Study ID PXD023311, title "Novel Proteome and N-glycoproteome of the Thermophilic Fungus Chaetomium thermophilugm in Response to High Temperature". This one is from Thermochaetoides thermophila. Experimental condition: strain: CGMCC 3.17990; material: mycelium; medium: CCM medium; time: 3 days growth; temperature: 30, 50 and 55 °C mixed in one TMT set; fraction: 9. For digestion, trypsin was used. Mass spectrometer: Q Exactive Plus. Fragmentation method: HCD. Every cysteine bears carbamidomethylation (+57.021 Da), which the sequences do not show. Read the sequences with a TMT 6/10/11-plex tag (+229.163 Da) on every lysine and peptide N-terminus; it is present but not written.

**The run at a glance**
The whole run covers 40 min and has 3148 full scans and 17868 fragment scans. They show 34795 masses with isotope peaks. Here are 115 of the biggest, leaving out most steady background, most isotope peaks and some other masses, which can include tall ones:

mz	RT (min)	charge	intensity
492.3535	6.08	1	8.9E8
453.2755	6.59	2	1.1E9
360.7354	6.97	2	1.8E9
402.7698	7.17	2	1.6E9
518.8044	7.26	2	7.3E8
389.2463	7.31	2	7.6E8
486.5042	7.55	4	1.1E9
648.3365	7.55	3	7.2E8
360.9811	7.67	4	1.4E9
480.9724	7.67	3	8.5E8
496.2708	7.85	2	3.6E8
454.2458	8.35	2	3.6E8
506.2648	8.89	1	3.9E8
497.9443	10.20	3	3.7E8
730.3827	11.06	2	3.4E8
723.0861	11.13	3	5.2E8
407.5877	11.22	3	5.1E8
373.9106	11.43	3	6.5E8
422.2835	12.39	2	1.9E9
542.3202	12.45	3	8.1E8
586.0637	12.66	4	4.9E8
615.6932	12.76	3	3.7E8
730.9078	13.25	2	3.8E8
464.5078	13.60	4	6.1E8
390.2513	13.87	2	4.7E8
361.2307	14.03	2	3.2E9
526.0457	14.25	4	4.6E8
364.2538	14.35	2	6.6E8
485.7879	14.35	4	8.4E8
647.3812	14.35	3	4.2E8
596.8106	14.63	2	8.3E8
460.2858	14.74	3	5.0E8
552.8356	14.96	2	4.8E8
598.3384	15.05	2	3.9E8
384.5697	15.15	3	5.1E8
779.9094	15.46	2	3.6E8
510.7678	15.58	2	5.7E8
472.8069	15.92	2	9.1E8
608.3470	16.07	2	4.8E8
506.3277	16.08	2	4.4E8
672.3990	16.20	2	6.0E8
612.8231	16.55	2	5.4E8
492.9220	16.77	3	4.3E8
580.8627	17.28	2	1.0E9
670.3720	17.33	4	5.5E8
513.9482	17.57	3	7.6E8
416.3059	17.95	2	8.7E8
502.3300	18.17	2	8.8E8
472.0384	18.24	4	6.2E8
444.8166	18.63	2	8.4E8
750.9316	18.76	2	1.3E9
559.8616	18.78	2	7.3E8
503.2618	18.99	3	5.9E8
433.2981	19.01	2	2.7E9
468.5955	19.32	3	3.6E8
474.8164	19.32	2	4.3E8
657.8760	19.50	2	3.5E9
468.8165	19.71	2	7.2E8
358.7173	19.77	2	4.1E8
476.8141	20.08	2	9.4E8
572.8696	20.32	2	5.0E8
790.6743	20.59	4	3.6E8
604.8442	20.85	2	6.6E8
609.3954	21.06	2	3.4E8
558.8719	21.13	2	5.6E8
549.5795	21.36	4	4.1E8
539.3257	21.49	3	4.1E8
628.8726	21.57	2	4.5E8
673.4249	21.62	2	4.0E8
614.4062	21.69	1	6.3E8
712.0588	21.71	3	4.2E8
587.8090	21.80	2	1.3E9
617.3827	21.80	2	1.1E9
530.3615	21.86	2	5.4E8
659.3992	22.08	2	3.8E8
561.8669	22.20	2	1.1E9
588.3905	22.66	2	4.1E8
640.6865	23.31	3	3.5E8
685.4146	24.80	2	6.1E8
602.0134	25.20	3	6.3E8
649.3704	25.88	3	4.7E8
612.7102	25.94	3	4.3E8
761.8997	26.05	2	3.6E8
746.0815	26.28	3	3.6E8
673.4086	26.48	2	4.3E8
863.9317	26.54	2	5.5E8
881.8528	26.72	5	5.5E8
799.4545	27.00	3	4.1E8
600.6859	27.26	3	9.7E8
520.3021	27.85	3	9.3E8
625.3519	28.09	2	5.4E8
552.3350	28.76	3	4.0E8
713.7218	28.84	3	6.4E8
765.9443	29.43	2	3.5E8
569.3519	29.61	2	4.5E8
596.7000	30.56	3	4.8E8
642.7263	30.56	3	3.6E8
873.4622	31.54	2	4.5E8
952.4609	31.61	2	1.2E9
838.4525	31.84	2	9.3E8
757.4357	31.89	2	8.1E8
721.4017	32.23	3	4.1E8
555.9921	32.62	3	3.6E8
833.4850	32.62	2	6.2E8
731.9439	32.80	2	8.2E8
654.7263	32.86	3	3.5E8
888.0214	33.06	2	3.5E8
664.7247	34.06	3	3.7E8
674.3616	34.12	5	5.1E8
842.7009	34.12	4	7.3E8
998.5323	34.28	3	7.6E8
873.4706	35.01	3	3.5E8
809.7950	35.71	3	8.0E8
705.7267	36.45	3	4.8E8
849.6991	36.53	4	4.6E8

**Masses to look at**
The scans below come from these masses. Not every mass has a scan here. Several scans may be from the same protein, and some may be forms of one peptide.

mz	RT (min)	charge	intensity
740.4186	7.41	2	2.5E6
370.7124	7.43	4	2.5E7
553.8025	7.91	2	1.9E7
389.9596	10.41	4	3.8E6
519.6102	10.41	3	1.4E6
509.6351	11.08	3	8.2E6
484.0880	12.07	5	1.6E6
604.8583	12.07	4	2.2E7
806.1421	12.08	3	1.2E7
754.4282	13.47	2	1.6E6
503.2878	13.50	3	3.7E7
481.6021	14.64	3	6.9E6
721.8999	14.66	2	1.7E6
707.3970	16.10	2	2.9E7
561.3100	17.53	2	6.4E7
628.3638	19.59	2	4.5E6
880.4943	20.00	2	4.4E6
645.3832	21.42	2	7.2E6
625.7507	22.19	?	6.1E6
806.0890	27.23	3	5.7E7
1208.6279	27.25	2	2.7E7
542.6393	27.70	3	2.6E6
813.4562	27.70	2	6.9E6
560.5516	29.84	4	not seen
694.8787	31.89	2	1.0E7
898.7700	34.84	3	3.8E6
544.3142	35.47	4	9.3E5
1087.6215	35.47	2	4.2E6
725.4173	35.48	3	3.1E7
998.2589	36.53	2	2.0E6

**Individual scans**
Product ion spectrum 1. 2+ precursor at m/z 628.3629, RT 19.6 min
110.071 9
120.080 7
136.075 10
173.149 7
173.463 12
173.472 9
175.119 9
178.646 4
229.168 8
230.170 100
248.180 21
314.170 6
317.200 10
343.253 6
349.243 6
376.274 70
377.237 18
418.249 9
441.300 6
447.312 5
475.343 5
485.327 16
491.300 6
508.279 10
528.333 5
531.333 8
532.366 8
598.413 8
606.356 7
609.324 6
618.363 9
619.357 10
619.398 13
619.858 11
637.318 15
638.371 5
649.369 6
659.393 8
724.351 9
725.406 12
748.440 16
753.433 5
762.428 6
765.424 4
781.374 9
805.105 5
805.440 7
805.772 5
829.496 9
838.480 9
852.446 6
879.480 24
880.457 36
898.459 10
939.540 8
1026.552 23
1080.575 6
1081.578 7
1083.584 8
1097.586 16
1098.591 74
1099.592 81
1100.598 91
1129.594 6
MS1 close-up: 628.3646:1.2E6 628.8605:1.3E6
Peak identities: 376.27 is y1, 475.34 is y2, 532.37 is y3, 619.40 is y4, 748.44 is y5, 879.48 is y6, 377.24 is b1, 508.28 is b2, 637.32 is b3, 724.35 is b4, 781.37 is b5, 349.24 is a1, 609.32 is a3, 619.36 is parent-18^2, 120.08 is Imm-F, 230.17 is intact tag, 619.86 is parent-18^2 isotope
Possible sequences: {"FMESGVK": "90%"}
Protein: Isoleucine--tRNA ligase, cytoplasmic (CTHT_0007350, G0RYN8, Chaetomium thermophilum)

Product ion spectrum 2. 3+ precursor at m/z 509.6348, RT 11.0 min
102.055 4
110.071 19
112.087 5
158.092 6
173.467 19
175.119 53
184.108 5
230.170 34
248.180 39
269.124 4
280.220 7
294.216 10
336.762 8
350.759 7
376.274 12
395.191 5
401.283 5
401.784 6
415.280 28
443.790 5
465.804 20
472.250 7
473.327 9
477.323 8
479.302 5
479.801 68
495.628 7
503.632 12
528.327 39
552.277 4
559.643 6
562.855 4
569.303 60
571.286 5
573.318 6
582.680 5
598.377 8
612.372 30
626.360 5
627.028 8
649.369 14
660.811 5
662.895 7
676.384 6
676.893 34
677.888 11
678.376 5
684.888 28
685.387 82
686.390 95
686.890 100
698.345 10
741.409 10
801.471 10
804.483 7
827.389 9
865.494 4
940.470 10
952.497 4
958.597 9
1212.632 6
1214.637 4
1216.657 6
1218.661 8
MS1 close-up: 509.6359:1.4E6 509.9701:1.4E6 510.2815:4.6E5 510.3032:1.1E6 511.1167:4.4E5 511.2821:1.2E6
Peak identities: 175.12 is y1, 472.25 is y4, 569.30 is y5, 698.35 is y6, 827.39 is y7, 940.47 is y8, 294.22 is b1^2, 350.76 is b2^2, 415.28 is b3^2, 958.60 is b4, 479.80 is b4^2, 528.33 is b5^2, 612.37 is b7^2, 676.89 is b8^2, 158.09 is y1-17, 552.28 is y5-17, 503.63 is parent-18^3, 395.19 is int(EPPA), 102.06 is Imm-E, 112.09 is Imm-R-17, 230.17 is intact tag
Possible sequences: {"KLEEPPAER": "99%"}
Protein: Exosome complex protein (CTHT_0013100, G0S1C4, Chaetomium thermophilum)

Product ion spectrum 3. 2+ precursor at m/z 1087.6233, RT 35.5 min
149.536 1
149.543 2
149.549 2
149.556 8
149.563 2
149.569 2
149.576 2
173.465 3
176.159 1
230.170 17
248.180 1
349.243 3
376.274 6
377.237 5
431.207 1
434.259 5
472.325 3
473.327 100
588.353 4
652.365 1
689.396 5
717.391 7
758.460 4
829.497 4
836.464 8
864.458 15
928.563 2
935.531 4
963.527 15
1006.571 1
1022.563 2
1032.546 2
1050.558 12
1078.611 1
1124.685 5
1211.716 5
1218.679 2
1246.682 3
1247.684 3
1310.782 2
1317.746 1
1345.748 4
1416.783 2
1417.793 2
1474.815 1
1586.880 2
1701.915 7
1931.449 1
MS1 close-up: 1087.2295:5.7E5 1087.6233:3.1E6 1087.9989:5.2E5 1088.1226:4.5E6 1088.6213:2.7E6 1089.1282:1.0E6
Peak identities: 376.27 is y1, 473.33 is y2, 588.35 is y3, 758.46 is y5, 829.50 is y6, 928.56 is y7, 1124.69 is y9, 1211.72 is y10, 1310.78 is y11, 377.24 is b1, 434.26 is b2, 717.39 is b4, 864.46 is b5, 963.53 is b6, 1050.56 is b7, 1246.68 is b9, 1345.75 is b10, 1416.78 is b11, 1586.88 is b13, 1701.92 is b14, 1032.55 is b7-18, 349.24 is a1, 689.40 is a4, 836.46 is a5, 935.53 is a6, 1022.56 is a7, 1218.68 is a9, 1317.75 is a10, 1078.61 is parent-18^2, 431.21 is int(PWF), 230.17 is intact tag, 1247.68 is b9 isotope, 1417.79 is b11 isotope
Possible sequences: {"FGPWFVSPVVAGLDPK": "99%"}
Protein: Proteasome subunit beta (CTHT_0054190, G0SBN3, Chaetomium thermophilum)

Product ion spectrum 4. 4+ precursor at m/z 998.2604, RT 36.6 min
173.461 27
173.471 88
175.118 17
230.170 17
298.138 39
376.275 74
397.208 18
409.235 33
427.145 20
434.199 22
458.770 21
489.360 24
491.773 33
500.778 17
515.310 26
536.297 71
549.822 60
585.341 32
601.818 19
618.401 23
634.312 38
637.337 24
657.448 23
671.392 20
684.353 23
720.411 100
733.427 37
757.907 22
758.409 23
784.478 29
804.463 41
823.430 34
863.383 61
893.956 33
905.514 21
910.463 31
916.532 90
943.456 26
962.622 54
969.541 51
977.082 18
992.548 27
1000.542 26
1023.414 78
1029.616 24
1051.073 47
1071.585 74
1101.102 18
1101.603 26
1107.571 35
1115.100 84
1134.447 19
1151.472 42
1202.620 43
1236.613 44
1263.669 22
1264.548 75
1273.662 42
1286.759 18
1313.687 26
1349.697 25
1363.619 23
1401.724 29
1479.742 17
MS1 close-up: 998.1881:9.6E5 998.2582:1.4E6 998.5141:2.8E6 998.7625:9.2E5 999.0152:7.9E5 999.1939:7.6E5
Peak identities: nothing assigned
Possible sequences: no confident match

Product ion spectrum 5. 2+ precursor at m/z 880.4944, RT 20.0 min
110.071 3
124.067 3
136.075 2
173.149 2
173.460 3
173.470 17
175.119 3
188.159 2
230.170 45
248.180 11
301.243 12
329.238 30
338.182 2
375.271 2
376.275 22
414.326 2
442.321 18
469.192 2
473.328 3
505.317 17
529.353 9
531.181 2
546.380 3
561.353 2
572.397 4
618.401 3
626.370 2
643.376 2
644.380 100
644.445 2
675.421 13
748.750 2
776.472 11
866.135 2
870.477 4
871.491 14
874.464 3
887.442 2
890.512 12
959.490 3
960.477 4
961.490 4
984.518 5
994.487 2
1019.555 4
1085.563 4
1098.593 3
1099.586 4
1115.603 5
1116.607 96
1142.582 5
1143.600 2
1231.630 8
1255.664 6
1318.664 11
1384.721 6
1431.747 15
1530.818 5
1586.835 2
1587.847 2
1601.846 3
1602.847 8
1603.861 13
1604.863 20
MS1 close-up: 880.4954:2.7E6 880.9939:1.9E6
Peak identities: 376.28 is y1, 505.32 is y2, 618.40 is y3, 675.42 is y4, 776.47 is y5, 890.51 is y6, 1019.56 is y7, 1116.61 is y8, 1231.63 is y9, 1318.66 is y10, 1431.75 is y11, 329.24 is b1, 442.32 is b2, 529.35 is b3, 644.38 is b4, 870.48 is b6, 984.52 is b7, 1085.56 is b8, 1142.58 is b9, 1255.66 is b10, 1384.72 is b11, 1098.59 is y8-18, 1099.59 is y8-17, 626.37 is b4-18, 301.24 is a1, 414.33 is a2, 871.49 is parent-18^2, 230.17 is intact tag
Possible sequences: {"VLSDPENTGIEK": "99%"}
Protein: Isoleucine--tRNA ligase, cytoplasmic (CTHT_0007350, G0RYN8, Chaetomium thermophilum)

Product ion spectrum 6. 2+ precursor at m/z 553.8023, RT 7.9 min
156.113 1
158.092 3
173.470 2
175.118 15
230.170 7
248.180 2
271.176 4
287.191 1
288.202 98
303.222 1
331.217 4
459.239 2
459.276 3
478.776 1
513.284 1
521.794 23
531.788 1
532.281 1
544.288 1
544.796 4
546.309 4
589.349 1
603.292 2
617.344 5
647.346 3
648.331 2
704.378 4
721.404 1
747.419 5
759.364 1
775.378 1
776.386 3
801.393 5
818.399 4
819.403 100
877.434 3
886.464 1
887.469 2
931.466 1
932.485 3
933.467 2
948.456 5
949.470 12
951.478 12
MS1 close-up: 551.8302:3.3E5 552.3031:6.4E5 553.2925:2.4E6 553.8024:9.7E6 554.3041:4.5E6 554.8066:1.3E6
Peak identities: 175.12 is y1, 288.20 is y2, 648.33 is y6, 776.39 is y7, 331.22 is b1, 459.28 is b2, 546.31 is b3, 617.34 is b4, 704.38 is b5, 819.40 is b6, 932.49 is b7, 158.09 is y1-17, 271.18 is y2-17, 759.36 is y7-17, 801.39 is b6-18, 303.22 is a1, 589.35 is a4, 544.80 is parent-18^2, 230.17 is intact tag
Possible sequences: {"TQSASDIR": "99%"}
Protein: Uncharacterized protein (CTHT_0038060, G0S898, Chaetomium thermophilum)

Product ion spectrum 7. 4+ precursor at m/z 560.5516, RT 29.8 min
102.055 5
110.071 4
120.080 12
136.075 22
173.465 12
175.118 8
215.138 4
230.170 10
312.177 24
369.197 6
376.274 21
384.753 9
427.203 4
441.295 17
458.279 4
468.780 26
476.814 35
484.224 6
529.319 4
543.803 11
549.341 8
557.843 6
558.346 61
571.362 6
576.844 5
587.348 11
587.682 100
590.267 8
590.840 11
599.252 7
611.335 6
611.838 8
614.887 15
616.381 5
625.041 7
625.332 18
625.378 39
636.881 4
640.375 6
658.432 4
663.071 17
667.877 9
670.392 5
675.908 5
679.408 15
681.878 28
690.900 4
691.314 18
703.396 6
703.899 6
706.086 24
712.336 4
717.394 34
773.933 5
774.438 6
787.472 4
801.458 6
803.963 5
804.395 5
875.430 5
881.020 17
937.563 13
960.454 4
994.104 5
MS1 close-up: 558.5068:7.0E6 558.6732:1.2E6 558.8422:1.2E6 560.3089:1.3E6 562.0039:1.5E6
Peak identities: 175.12 is y1, 312.18 is y2, 427.20 is y3, 590.27 is y4, 691.31 is y5, 804.40 is y6, 875.43 is y7, 458.28 is b2, 571.36 is b3, 543.80 is b7^2, 625.33 is b8^2, 681.88 is b9^2, 717.39 is b10^2, 773.93 is b11^2, 102.06 is Imm-E, 110.07 is Imm-H, 136.08 is Imm-Y, 230.17 is intact tag, 774.44 is b11^2 isotope
Possible sequences: {"VEIRPMMYLALTYDHR via the M+2 peak": "99%"}
Protein: dihydrolipoyllysine-residue succinyltransferase (CTHT_0048180, G0SAX9, Chaetomium thermophilum)

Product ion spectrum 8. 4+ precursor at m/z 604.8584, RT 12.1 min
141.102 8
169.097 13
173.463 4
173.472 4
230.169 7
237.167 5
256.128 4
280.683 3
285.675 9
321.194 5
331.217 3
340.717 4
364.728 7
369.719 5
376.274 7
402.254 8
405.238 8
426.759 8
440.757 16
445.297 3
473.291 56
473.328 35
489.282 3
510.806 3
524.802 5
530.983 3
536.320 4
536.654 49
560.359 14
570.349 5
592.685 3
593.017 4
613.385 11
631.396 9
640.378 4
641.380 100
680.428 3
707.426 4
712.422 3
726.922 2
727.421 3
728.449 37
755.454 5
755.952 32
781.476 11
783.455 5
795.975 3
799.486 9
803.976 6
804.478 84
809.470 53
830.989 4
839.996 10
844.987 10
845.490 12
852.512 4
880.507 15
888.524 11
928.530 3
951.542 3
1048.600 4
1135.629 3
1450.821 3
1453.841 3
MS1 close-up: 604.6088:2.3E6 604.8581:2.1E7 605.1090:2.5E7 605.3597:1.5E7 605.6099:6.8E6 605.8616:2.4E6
Peak identities: 376.27 is y1, 473.33 is y2, 237.17 is y2^2, 560.36 is y3, 280.68 is y3^2, 631.40 is y4, 728.45 is y5, 364.73 is y5^2, 799.49 is y6, 928.53 is y7, 707.43 is y9^2, 755.95 is y10^2, 804.48 is y11^2, 536.65 is y11^3, 840.00 is y12^2, 888.52 is y13^2, 592.69 is y13^3, 331.22 is b1, 402.25 is b2, 473.29 is b3, 570.35 is b4, 641.38 is b5, 809.47 is b7, 844.99 is b13^2, 613.39 is y4-18, 781.48 is y6-18, 830.99 is y12-18^2, 445.30 is a3, 141.10 is int(AP-28), 169.10 is int(AP), 256.13 is int(PAS), 680.43 is int(PPKQ), 712.42 is int(PKQE), 783.46 is int(PKQEA), 880.51 is int(PPKQEA), 230.17 is intact tag, 593.02 is y13^3 isotope, 845.49 is b13^2 isotope
Possible sequences: {"TAAPAPAPPKQEAPASPK": "99%"}
Protein: dihydrolipoyllysine-residue succinyltransferase (CTHT_0048180, G0SAX9, Chaetomium thermophilum)

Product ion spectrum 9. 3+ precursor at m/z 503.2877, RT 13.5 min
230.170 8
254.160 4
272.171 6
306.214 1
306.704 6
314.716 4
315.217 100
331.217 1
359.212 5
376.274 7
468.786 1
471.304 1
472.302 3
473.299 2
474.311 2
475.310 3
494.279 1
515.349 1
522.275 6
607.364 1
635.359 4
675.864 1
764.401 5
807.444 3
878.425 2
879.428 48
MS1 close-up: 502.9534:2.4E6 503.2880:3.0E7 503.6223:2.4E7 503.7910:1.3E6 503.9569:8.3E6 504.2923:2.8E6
Peak identities: 376.27 is y1, 315.22 is y3^2, 359.21 is b1, 522.28 is b2, 635.36 is b3, 764.40 is b4, 879.43 is b5, 515.35 is y2-17, 306.70 is y3-17^2, 331.22 is a1, 494.28 is a2, 607.36 is a3, 254.16 is int(PR), 230.17 is intact tag
Possible sequences: {"EYIEDPRK": "99%"}
Protein: dihydrolipoyllysine-residue succinyltransferase (CTHT_0048180, G0SAX9, Chaetomium thermophilum)

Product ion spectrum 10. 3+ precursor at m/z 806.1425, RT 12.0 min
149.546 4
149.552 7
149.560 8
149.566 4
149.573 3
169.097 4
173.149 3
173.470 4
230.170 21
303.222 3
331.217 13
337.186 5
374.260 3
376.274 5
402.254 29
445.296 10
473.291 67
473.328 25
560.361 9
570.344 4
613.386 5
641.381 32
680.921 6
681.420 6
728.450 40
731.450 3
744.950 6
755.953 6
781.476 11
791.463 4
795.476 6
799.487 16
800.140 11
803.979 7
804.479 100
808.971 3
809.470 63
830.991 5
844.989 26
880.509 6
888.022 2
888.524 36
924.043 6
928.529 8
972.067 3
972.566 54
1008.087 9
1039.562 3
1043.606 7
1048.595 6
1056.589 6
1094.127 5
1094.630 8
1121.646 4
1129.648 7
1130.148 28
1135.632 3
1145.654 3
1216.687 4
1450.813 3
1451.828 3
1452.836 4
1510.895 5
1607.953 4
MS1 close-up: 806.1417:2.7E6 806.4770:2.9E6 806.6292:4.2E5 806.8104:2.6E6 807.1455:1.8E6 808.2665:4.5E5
Same neutral mass as scan 8, in a different charge state and at about the same time. Shared peaks include that scan's y2, y3, y5, y6, y7, y10^2, y11^2 and y13^2.
Peak identities: 376.27 is y1, 473.33 is y2, 560.36 is y3, 728.45 is y5, 799.49 is y6, 928.53 is y7, 1056.59 is y8, 1510.90 is y10, 755.95 is y10^2, 1607.95 is y11, 804.48 is y11^2, 888.52 is y13^2, 924.04 is y14^2, 1008.09 is y16^2, 1043.61 is y17^2, 331.22 is b1, 402.25 is b2, 473.29 is b3, 570.34 is b4, 641.38 is b5, 809.47 is b7, 680.92 is b10^2, 744.95 is b11^2, 844.99 is b13^2, 613.39 is y4-18, 781.48 is y6-18, 1039.56 is y8-17, 795.48 is y11-18^2, 830.99 is y12-18^2, 791.46 is b7-18, 303.22 is a1, 374.26 is a2, 445.30 is a3, 800.14 is parent-18^3, 169.10 is int(AP), 337.19 is int(APAP), 880.51 is int(PPKQEA), 230.17 is intact tag, 681.42 is b10^2 isotope
Possible sequences: {"TAAPAPAPPKQEAPASPK": "99%"}
Protein: dihydrolipoyllysine-residue succinyltransferase (CTHT_0048180, G0SAX9, Chaetomium thermophilum)

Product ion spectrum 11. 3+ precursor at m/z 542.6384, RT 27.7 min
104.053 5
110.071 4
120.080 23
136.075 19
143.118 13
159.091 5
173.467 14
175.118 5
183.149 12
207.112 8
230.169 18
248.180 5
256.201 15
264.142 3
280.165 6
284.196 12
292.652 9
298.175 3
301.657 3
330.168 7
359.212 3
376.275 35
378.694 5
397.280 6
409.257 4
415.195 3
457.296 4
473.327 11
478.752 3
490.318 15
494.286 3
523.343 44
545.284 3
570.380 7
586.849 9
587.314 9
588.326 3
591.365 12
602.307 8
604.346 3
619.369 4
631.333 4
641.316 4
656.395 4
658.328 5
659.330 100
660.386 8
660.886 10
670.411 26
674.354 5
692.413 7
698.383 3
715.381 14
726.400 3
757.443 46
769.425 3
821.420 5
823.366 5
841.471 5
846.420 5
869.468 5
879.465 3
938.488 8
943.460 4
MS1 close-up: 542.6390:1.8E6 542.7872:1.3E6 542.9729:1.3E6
Peak identities: 376.28 is y1, 523.34 is y2, 670.41 is y3, 757.44 is y4, 545.28 is b5, 602.31 is b6, 659.33 is b7, 869.47 is b9, 641.32 is b7-18, 938.49 is b10-18, 631.33 is a7, 841.47 is a9, 280.17 is int(PIS-18), 298.18 is int(PIS), 120.08 is Imm-F, 230.17 is intact tag
Possible sequences: {"GGGGSGGPISFFK": "99%"}
Protein: Putative glycerol transporter protein (CTHT_0060740, G0SF43, Chaetomium thermophilum)

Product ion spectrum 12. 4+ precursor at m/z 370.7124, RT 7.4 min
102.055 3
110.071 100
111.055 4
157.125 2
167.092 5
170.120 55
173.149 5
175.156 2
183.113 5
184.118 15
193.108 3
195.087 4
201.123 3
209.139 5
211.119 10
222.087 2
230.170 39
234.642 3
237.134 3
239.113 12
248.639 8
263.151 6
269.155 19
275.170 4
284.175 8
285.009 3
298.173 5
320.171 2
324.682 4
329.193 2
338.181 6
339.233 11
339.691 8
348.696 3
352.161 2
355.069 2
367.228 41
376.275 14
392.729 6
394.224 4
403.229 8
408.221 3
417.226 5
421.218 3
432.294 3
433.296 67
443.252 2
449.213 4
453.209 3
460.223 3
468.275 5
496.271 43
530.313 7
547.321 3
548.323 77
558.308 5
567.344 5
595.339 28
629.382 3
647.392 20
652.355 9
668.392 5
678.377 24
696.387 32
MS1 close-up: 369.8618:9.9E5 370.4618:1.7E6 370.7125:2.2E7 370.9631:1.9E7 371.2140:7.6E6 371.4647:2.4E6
Peak identities: 376.28 is y1, 433.30 is y2, 548.32 is y3, 647.39 is y4, 392.73 is y5^2, 443.25 is y6^2, 367.23 is b1, 184.12 is b1^2, 496.27 is b2, 248.64 is b2^2, 595.34 is b3, 298.17 is b3^2, 696.39 is b4, 348.70 is b4^2, 417.23 is b5^2, 530.31 is y3-18, 629.38 is y4-18, 678.38 is b4-18, 339.69 is b4-18^2, 408.22 is b5-18^2, 339.23 is a1, 468.28 is a2, 567.34 is a3, 668.39 is a4, 183.11 is int(VT-18), 201.12 is int(VT), 209.14 is int(HV-28), 211.12 is int(TH-28), 237.13 is int(HV), 239.11 is int(TH), 320.17 is int(VTH-18), 338.18 is int(VTH), 352.16 is int(HVD), 453.21 is int(THVD), 102.06 is Imm-E, 110.07 is Imm-H, 230.17 is intact tag
Possible sequences: {"HEVTHVDGK": "99%"}
Protein: Isoleucine--tRNA ligase, cytoplasmic (CTHT_0007350, G0RYN8, Chaetomium thermophilum)

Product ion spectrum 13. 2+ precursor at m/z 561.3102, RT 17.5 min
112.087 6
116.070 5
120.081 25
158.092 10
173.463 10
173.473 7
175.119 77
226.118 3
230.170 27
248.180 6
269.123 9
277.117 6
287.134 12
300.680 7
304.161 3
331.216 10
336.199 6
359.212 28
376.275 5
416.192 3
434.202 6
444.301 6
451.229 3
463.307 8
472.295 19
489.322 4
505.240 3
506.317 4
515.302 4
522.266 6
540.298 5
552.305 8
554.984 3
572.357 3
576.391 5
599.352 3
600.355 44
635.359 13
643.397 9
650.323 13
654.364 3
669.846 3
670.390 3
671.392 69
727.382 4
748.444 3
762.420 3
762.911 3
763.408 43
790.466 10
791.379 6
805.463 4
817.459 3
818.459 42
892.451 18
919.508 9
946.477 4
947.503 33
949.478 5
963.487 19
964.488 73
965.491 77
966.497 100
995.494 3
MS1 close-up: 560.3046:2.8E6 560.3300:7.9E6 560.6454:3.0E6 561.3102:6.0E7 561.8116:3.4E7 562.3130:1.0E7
Peak identities: 175.12 is y1, 304.16 is y2, 451.23 is y3, 522.27 is y4, 650.32 is y5, 763.41 is y6, 359.21 is b1, 472.30 is b2, 600.36 is b3, 671.39 is b4, 818.46 is b5, 947.50 is b6, 158.09 is y1-17, 287.13 is y2-17, 434.20 is y3-17, 505.24 is y4-17, 654.36 is b4-17, 331.22 is a1, 444.30 is a2, 572.36 is a3, 643.40 is a4, 790.47 is a5, 919.51 is a6, 552.31 is parent-18^2, 277.12 is int(FE), 112.09 is Imm-R-17, 120.08 is Imm-F, 230.17 is intact tag
Possible sequences: {"EIQAFER": "99%"}
Protein: Isoleucine--tRNA ligase, cytoplasmic (CTHT_0007350, G0RYN8, Chaetomium thermophilum)

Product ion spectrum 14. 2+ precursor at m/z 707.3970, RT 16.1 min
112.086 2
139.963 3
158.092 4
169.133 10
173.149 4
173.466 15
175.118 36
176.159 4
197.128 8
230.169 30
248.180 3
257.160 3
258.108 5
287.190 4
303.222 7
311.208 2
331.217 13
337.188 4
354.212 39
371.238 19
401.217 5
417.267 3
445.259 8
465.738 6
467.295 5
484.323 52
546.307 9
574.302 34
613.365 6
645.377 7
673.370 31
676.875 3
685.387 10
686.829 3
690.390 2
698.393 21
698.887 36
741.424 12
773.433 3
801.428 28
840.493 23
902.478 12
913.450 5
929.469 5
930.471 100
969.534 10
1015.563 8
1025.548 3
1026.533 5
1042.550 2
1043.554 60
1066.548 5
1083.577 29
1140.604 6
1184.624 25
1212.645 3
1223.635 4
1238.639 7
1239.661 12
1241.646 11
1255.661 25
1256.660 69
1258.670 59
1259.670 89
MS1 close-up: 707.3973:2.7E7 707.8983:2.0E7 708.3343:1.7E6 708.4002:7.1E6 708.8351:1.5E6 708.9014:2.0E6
Peak identities: 175.12 is y1, 371.24 is y3, 484.32 is y4, 613.37 is y5, 741.42 is y6, 840.49 is y7, 969.53 is y8, 1083.58 is y9, 331.22 is b1, 445.26 is b2, 574.30 is b3, 673.37 is b4, 801.43 is b5, 930.47 is b6, 1043.55 is b7, 1140.60 is b8, 158.09 is y1-17, 257.16 is y2-17, 354.21 is y3-17, 467.30 is y4-17, 1066.55 is y9-17, 913.45 is b6-17, 1025.55 is b7-18, 1026.53 is b7-17, 303.22 is a1, 417.27 is a2, 546.31 is a3, 645.38 is a4, 773.43 is a5, 902.48 is a6, 1015.56 is a7, 698.39 is parent-18^2, 698.89 is parent-17^2, 169.13 is int(PV-28), 197.13 is int(PV), 258.11 is int(QE), 112.09 is Imm-R-17, 230.17 is intact tag
Possible sequences: {"TNEVQELPVR": "99%"}
Protein: PITH domain-containing protein (CTHT_0002510, G0RZC8, Chaetomium thermophilum)

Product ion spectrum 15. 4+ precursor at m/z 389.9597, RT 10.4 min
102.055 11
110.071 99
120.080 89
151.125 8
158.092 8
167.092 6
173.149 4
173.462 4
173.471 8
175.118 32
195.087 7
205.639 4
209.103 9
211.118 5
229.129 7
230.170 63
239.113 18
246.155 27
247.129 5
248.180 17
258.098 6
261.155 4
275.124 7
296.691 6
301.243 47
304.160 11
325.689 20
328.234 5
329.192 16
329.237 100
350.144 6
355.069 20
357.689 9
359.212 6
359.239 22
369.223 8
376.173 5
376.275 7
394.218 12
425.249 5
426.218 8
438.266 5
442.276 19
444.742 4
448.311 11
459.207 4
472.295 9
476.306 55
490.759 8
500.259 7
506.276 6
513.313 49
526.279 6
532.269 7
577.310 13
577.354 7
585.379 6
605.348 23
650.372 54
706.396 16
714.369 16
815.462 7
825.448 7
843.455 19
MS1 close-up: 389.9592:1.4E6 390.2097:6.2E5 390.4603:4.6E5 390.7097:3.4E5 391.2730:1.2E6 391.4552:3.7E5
Peak identities: 175.12 is y1, 246.16 is y2, 359.24 is y3, 506.28 is y4, 577.31 is y5, 714.37 is y6, 357.69 is y6^2, 426.22 is y7^2, 329.24 is b1, 476.31 is b2, 605.35 is b3, 706.40 is b4, 843.46 is b5, 490.76 is b6^2, 526.28 is b7^2, 158.09 is y1-17, 229.13 is y2-17, 442.28 is y4-64, 513.31 is y5-64, 650.37 is y6-64, 325.69 is y6-64^2, 394.22 is y7-64^2, 825.45 is b5-18, 301.24 is a1, 448.31 is a2, 577.35 is a3, 815.46 is a5, 209.10 is int(HA), 211.12 is int(TH-28), 239.11 is int(TH), 247.13 is int(HH-28), 275.12 is int(HH), 376.17 is int(THH), 102.06 is Imm-E, 110.07 is Imm-H, 120.08 is Imm-F, 230.17 is intact tag
Possible sequences: {"VFETHHAM[Oxidation]IAR": "99%"}
Protein: Isoleucine--tRNA ligase, cytoplasmic (CTHT_0007350, G0RYN8, Chaetomium thermophilum)

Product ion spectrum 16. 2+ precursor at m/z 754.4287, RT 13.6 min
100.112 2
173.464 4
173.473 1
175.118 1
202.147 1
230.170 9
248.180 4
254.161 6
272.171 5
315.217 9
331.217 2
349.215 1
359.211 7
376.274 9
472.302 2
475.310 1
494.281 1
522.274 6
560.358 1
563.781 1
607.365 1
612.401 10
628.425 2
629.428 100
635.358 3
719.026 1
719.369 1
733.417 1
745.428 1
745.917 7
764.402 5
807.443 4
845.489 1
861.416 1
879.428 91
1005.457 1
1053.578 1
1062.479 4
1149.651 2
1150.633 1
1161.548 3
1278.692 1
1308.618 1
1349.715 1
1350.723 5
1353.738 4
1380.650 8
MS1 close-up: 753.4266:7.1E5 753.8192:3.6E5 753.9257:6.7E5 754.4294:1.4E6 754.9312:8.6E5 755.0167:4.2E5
The same neutral mass as scan 9, at another charge and at about the same time. The peaks in common include scan 9's b1, b2, b3, b4, b5 and y1.
Peak identities: 376.27 is y1, 629.43 is y3, 1149.65 is y7, 359.21 is b1, 522.27 is b2, 635.36 is b3, 764.40 is b4, 879.43 is b5, 612.40 is y3-17, 861.42 is b5-18, 331.22 is a1, 494.28 is a2, 607.37 is a3, 745.43 is parent-18^2, 745.92 is parent-17^2, 254.16 is int(PR), 230.17 is intact tag
Possible sequences: {"EYIEDPRK": "99%"}
Protein: dihydrolipoyllysine-residue succinyltransferase (CTHT_0048180, G0SAX9, Chaetomium thermophilum)

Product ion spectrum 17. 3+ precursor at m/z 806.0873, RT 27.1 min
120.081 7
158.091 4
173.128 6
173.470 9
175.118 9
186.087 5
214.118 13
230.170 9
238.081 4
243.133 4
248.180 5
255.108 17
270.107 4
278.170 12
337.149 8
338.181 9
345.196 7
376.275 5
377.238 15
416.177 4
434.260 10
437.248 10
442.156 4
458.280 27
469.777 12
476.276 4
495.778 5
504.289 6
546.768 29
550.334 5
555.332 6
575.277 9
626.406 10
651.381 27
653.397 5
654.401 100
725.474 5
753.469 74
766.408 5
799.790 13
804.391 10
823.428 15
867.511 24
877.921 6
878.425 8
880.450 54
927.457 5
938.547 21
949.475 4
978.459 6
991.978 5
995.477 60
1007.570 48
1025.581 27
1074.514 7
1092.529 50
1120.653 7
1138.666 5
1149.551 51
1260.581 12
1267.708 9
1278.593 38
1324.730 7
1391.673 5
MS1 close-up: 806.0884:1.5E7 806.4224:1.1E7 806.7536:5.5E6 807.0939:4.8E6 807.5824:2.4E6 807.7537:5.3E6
Peak identities: 175.12 is y1, 338.18 is y2, 437.25 is y3, 550.33 is y4, 651.38 is y5, 766.41 is y6, 823.43 is y7, 880.45 is y8, 995.48 is y9, 1092.53 is y10, 546.77 is y10^2, 1149.55 is y11, 575.28 is y11^2, 1278.59 is y12, 1391.67 is y13, 345.20 is b1, 458.28 is b2, 555.33 is b3, 654.40 is b4, 753.47 is b5, 867.51 is b6, 938.55 is b7, 1025.58 is b8, 1138.67 is b9, 1267.71 is b10, 1324.73 is b11, 158.09 is y1-17, 978.46 is y9-17, 1074.51 is y10-18, 1260.58 is y12-18, 1007.57 is b8-18, 1120.65 is b9-18, 626.41 is a4, 725.47 is a5, 186.09 is int(NA), 214.12 is int(VN), 243.13 is int(IE), 270.11 is int(GPN[Deamidated]), 442.16 is int(PN[Deamidated]GGD), 230.17 is intact tag
Possible sequences: {"DLPVVNASIEGPN[Deamidated]GGDTIVYR": "99%"}
Protein: dihydrolipoyllysine-residue succinyltransferase (CTHT_0048180, G0SAX9, Chaetomium thermophilum)

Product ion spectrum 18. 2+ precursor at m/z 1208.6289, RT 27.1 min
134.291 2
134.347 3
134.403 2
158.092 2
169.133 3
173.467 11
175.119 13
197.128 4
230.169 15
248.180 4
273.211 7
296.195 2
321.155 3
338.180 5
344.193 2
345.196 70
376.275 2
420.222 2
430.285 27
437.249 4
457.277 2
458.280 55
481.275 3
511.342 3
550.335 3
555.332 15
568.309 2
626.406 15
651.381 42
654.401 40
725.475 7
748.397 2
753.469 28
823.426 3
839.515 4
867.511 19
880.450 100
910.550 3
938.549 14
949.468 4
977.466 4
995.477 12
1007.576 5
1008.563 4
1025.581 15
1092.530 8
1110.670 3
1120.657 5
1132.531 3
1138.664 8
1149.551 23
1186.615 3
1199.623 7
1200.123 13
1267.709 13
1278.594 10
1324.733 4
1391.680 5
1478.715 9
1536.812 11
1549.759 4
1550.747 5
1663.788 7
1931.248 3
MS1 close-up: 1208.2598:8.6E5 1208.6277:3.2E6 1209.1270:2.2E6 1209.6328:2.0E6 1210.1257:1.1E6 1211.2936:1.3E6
Same neutral mass as scan 17, at another charge and at about the same time. Shared peaks include scan 17's y5, y7, y8, y9, y10, y11, y12 and y13.
Peak identities: 175.12 is y1, 338.18 is y2, 437.25 is y3, 550.34 is y4, 651.38 is y5, 823.43 is y7, 880.45 is y8, 995.48 is y9, 1092.53 is y10, 1149.55 is y11, 1278.59 is y12, 1391.68 is y13, 1478.72 is y14, 1549.76 is y15, 1663.79 is y16, 345.20 is b1, 458.28 is b2, 555.33 is b3, 654.40 is b4, 753.47 is b5, 867.51 is b6, 938.55 is b7, 1025.58 is b8, 1138.66 is b9, 1267.71 is b10, 1324.73 is b11, 1536.81 is b13, 158.09 is y1-17, 321.16 is y2-17, 420.22 is y3-17, 748.40 is y6-18, 977.47 is y9-18, 1132.53 is y11-17, 1007.58 is b8-18, 1008.56 is b8-17, 1120.66 is b9-18, 430.29 is a2, 626.41 is a4, 725.48 is a5, 839.52 is a6, 910.55 is a7, 1110.67 is a9, 1199.62 is parent-18^2, 1200.12 is parent-17^2, 169.13 is int(PV-28), 197.13 is int(PV), 296.20 is int(PVV), 481.28 is int(PVVNA), 568.31 is int(PVVNAS), 230.17 is intact tag
Possible sequences: {"DLPVVNASIEGPN[Deamidated]GGDTIVYR": "99%"}
Protein: dihydrolipoyllysine-residue succinyltransferase (CTHT_0048180, G0SAX9, Chaetomium thermophilum)

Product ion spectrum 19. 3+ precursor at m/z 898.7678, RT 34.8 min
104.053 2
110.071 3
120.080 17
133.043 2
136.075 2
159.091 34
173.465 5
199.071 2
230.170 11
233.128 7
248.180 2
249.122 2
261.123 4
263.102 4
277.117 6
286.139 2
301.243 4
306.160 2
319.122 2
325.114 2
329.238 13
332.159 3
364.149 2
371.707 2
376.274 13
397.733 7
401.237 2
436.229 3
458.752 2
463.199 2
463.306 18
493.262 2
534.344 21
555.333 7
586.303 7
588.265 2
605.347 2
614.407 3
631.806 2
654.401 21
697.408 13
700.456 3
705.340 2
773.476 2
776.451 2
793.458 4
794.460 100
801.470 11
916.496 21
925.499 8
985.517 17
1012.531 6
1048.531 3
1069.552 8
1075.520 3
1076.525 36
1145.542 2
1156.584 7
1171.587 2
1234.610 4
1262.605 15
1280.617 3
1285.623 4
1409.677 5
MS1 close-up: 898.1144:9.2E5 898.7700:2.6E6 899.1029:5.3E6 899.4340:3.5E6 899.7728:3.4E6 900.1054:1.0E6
Peak identities: 376.27 is y1, 463.31 is y2, 534.34 is y3, 697.41 is y4, 794.46 is y5, 397.73 is y5^2, 925.50 is y6, 1012.53 is y7, 1069.55 is y8, 1156.58 is y9, 1285.62 is y10, 329.24 is b1, 555.33 is b3, 654.40 is b4, 801.47 is b5, 916.50 is b6, 1076.53 is b7, 1262.61 is b8, 1409.68 is b9, 776.45 is y5-18, 301.24 is a1, 773.48 is a5, 1048.53 is a7, 1234.61 is a8, 233.13 is int(PY-28), 249.12 is int(FE-28), 261.12 is int(PY), 263.10 is int(FD), 277.12 is int(FE), 332.16 is int(PYA), 364.15 is int(FES), 463.20 is int(WFE), 588.27 is int(PEVFD), 104.05 is Imm-M, 120.08 is Imm-F, 133.04 is Imm-C(cam), 136.08 is Imm-Y, 159.09 is Imm-W, 230.17 is intact tag
Possible sequences: {"VPEVFDCWFESGSMPYASK": "99%"}
Protein: Isoleucine--tRNA ligase, cytoplasmic (CTHT_0007350, G0RYN8, Chaetomium thermophilum)

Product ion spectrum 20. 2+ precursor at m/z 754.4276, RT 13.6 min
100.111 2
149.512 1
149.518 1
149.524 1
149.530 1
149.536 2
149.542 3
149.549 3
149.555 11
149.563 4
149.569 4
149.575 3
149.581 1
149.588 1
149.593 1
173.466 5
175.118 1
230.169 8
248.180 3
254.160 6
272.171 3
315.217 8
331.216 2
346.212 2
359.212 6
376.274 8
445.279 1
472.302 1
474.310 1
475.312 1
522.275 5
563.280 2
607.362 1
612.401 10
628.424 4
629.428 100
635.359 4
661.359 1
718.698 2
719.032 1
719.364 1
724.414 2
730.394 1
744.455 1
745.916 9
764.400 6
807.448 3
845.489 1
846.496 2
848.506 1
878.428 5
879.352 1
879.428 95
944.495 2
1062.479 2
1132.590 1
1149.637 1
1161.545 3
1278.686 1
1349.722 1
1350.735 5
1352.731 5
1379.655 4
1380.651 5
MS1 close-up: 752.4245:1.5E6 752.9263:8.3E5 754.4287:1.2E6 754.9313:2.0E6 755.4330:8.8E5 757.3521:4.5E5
The same neutral mass as scan 9, in a different charge state and at about the same time. Recurring here: that scan's b1, b2, b3, b4, b5 and y1.
Peak identities: 376.27 is y1, 629.43 is y3, 744.46 is y4, 1149.64 is y7, 359.21 is b1, 522.28 is b2, 635.36 is b3, 764.40 is b4, 879.43 is b5, 1132.59 is b7, 612.40 is y3-17, 331.22 is a1, 607.36 is a3, 745.92 is parent-17^2, 254.16 is int(PR), 230.17 is intact tag
Possible sequences: {"EYIEDPRK": "99%"}
Protein: dihydrolipoyllysine-residue succinyltransferase (CTHT_0048180, G0SAX9, Chaetomium thermophilum)

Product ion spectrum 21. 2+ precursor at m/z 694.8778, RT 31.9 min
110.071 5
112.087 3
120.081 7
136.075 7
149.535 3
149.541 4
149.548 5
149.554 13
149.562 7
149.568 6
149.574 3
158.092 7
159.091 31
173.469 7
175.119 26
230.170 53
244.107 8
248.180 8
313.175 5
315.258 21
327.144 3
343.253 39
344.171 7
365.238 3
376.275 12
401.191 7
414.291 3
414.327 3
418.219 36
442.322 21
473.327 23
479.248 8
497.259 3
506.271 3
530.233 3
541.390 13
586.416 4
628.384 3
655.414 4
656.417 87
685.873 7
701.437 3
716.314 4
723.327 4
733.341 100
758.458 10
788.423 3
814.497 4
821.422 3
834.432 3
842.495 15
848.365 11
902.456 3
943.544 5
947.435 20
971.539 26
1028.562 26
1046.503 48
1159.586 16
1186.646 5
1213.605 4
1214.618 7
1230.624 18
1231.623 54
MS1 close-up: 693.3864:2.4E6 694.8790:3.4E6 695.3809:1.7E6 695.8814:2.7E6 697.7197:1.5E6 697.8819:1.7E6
Peak identities: 175.12 is y1, 418.22 is y3, 733.34 is y5, 848.37 is y6, 947.44 is y7, 1046.50 is y8, 343.25 is b1, 442.32 is b2, 541.39 is b3, 656.42 is b4, 842.50 is b5, 971.54 is b6, 1028.56 is b7, 158.09 is y1-17, 344.17 is y2-17, 401.19 is y3-17, 530.23 is y4-17, 716.31 is y5-17, 315.26 is a1, 414.33 is a2, 814.50 is a5, 943.54 is a6, 685.87 is parent-18^2, 244.11 is int(GW), 112.09 is Imm-R-17, 159.09 is Imm-W, 230.17 is intact tag
Possible sequences: {"IVVDWEGWR": "99%"}
Protein: NADPH:adrenodoxin oxidoreductase, mitochondrial (CTHT_0034180, G0S649, Chaetomium thermophilum)

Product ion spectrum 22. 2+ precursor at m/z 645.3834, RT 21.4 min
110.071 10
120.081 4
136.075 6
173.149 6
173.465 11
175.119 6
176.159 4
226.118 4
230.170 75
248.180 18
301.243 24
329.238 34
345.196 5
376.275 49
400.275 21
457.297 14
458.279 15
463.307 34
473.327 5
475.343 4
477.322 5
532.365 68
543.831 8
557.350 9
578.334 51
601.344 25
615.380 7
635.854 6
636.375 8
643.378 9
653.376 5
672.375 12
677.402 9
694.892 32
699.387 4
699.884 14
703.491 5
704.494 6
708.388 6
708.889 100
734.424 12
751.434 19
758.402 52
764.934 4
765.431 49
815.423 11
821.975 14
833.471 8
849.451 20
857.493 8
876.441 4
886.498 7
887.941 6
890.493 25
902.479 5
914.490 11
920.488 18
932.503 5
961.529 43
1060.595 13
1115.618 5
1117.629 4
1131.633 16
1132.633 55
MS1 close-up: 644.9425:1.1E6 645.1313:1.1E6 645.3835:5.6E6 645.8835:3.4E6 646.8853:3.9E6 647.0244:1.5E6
Peak identities: 376.28 is y1, 475.34 is y2, 532.37 is y3, 833.47 is y5, 890.49 is y6, 961.53 is y7, 329.24 is b1, 400.28 is b2, 457.30 is b3, 643.38 is b4, 758.40 is b5, 815.42 is b6, 914.49 is b7, 301.24 is a1, 615.38 is a4, 886.50 is a7, 636.38 is parent-18^2, 230.17 is intact tag
Possible sequences: {"VAGWDGVK": "99%"}
Protein: NADPH:adrenodoxin oxidoreductase, mitochondrial (CTHT_0034180, G0S649, Chaetomium thermophilum)

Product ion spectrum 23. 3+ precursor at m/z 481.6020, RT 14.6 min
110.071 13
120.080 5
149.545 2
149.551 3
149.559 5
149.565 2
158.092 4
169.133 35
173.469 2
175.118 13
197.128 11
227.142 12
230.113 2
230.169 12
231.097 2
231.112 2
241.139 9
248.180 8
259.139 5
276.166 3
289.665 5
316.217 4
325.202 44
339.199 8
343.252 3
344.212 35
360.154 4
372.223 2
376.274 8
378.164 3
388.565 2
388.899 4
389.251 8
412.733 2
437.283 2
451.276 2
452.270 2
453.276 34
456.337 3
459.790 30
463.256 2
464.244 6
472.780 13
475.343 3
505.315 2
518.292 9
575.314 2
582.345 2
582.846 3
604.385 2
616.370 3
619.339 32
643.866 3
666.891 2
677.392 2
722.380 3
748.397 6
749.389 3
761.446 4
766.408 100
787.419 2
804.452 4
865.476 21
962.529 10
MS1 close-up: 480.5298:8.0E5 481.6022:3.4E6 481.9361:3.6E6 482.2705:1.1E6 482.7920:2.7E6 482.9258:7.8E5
Peak identities: 175.12 is y1, 276.17 is y2, 389.25 is y3, 518.29 is y4, 619.34 is y5, 766.41 is y6, 865.48 is y7, 962.53 is y8, 344.21 is b1, 241.14 is b2^2, 289.67 is b3^2, 677.39 is b4, 339.20 is b4^2, 412.73 is b5^2, 463.26 is b6^2, 158.09 is y1-17, 259.14 is y2-17, 372.22 is y3-17, 748.40 is y6-18, 464.24 is b2-17, 575.31 is b8-18^2, 316.22 is a1, 453.28 is a2, 169.13 is int(PV-28), 197.13 is int(PV), 231.10 is int(TE), 360.15 is int(FTE-18), 378.16 is int(FTE), 110.07 is Imm-H, 120.08 is Imm-F, 230.17 is intact tag
Possible sequences: {"NHPVFTEITR": "99%"}
Protein: Exosome complex protein (CTHT_0013100, G0S1C4, Chaetomium thermophilum)

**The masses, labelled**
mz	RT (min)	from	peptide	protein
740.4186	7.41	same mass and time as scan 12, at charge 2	HEVTHVDGK	Isoleucine--tRNA ligase, cytoplasmic (G0RYN8)
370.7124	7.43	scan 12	HEVTHVDGK	Isoleucine--tRNA ligase, cytoplasmic (G0RYN8)
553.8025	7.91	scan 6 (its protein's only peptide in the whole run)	TQSASDIR	Uncharacterized protein (G0S898) (rests on one peptide)
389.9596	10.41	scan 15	VFETHHAM[Oxidation]IAR	Isoleucine--tRNA ligase, cytoplasmic (G0RYN8)
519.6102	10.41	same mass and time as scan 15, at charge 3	VFETHHAM[Oxidation]IAR	Isoleucine--tRNA ligase, cytoplasmic (G0RYN8)
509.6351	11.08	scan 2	KLEEPPAER	Exosome complex protein (G0S1C4)
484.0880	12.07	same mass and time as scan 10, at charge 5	TAAPAPAPPKQEAPASPK	dihydrolipoyllysine-residue succinyltransferase (G0SAX9)
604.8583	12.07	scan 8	TAAPAPAPPKQEAPASPK	dihydrolipoyllysine-residue succinyltransferase (G0SAX9)
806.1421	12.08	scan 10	TAAPAPAPPKQEAPASPK	dihydrolipoyllysine-residue succinyltransferase (G0SAX9)
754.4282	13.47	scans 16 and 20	EYIEDPRK	dihydrolipoyllysine-residue succinyltransferase (G0SAX9)
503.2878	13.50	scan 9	EYIEDPRK	dihydrolipoyllysine-residue succinyltransferase (G0SAX9)
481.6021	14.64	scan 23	NHPVFTEITR	Exosome complex protein (G0S1C4)
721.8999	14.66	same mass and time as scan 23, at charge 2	NHPVFTEITR	Exosome complex protein (G0S1C4)
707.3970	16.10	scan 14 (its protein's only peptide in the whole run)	TNEVQELPVR	PITH domain-containing protein (G0RZC8) (rests on one peptide)
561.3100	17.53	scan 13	EIQAFER	Isoleucine--tRNA ligase, cytoplasmic (G0RYN8)
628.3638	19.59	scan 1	FMESGVK	Isoleucine--tRNA ligase, cytoplasmic (G0RYN8)
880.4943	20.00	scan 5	VLSDPENTGIEK	Isoleucine--tRNA ligase, cytoplasmic (G0RYN8)
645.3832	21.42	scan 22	VAGWDGVK	NADPH:adrenodoxin oxidoreductase, mitochondrial (G0S649)
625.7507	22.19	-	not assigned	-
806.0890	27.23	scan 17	DLPVVNASIEGPN[Deamidated]GGDTIVYR	dihydrolipoyllysine-residue succinyltransferase (G0SAX9)
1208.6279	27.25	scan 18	DLPVVNASIEGPN[Deamidated]GGDTIVYR	dihydrolipoyllysine-residue succinyltransferase (G0SAX9)
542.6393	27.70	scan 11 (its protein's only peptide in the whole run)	GGGGSGGPISFFK	Putative glycerol transporter protein (G0SF43) (rests on one peptide)
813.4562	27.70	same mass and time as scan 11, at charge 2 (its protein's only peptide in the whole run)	GGGGSGGPISFFK	Putative glycerol transporter protein (G0SF43) (rests on one peptide)
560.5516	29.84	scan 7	VEIRPMMYLALTYDHR via the M+2 peak	dihydrolipoyllysine-residue succinyltransferase (G0SAX9)
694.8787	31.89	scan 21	IVVDWEGWR	NADPH:adrenodoxin oxidoreductase, mitochondrial (G0S649)
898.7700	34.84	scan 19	VPEVFDCWFESGSMPYASK	Isoleucine--tRNA ligase, cytoplasmic (G0RYN8)
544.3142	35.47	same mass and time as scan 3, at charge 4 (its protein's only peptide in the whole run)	FGPWFVSPVVAGLDPK	Proteasome subunit beta (G0SBN3) (rests on one peptide)
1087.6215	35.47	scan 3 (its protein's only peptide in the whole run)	FGPWFVSPVVAGLDPK	Proteasome subunit beta (G0SBN3) (rests on one peptide)
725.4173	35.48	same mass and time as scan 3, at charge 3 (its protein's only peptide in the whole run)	FGPWFVSPVVAGLDPK	Proteasome subunit beta (G0SBN3) (rests on one peptide)
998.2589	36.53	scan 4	not assigned	-

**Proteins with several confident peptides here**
- Scans 1, 5, 12, 13, 15 and 19: 6 peptides of Isoleucine--tRNA ligase, cytoplasmic (CTHT_0007350, G0RYN8, Chaetomium thermophilum). These scans cover residues 18-24, 518-536, 638-644, 1011-1033 and 1042-1050 of its 2313 residues.
- Scans 2 and 23: 2 peptides of Exosome complex protein (CTHT_0013100, G0S1C4, Chaetomium thermophilum). These scans cover residues 71-80 and 90-98 of its 179 residues.
- Scans 7, 8, 9, 10, 16, 17, 18 and 20: 4 peptides of dihydrolipoyllysine-residue succinyltransferase (CTHT_0048180, G0SAX9, Chaetomium thermophilum). These scans cover residues 154-171, 261-281, 379-394 and 410-417 of its 420 residues.
- Scans 21 and 22: 2 peptides of NADPH:adrenodoxin oxidoreductase, mitochondrial (CTHT_0034180, G0S649, Chaetomium thermophilum). These scans cover residues 426-433 and 443-451 of its 482 residues.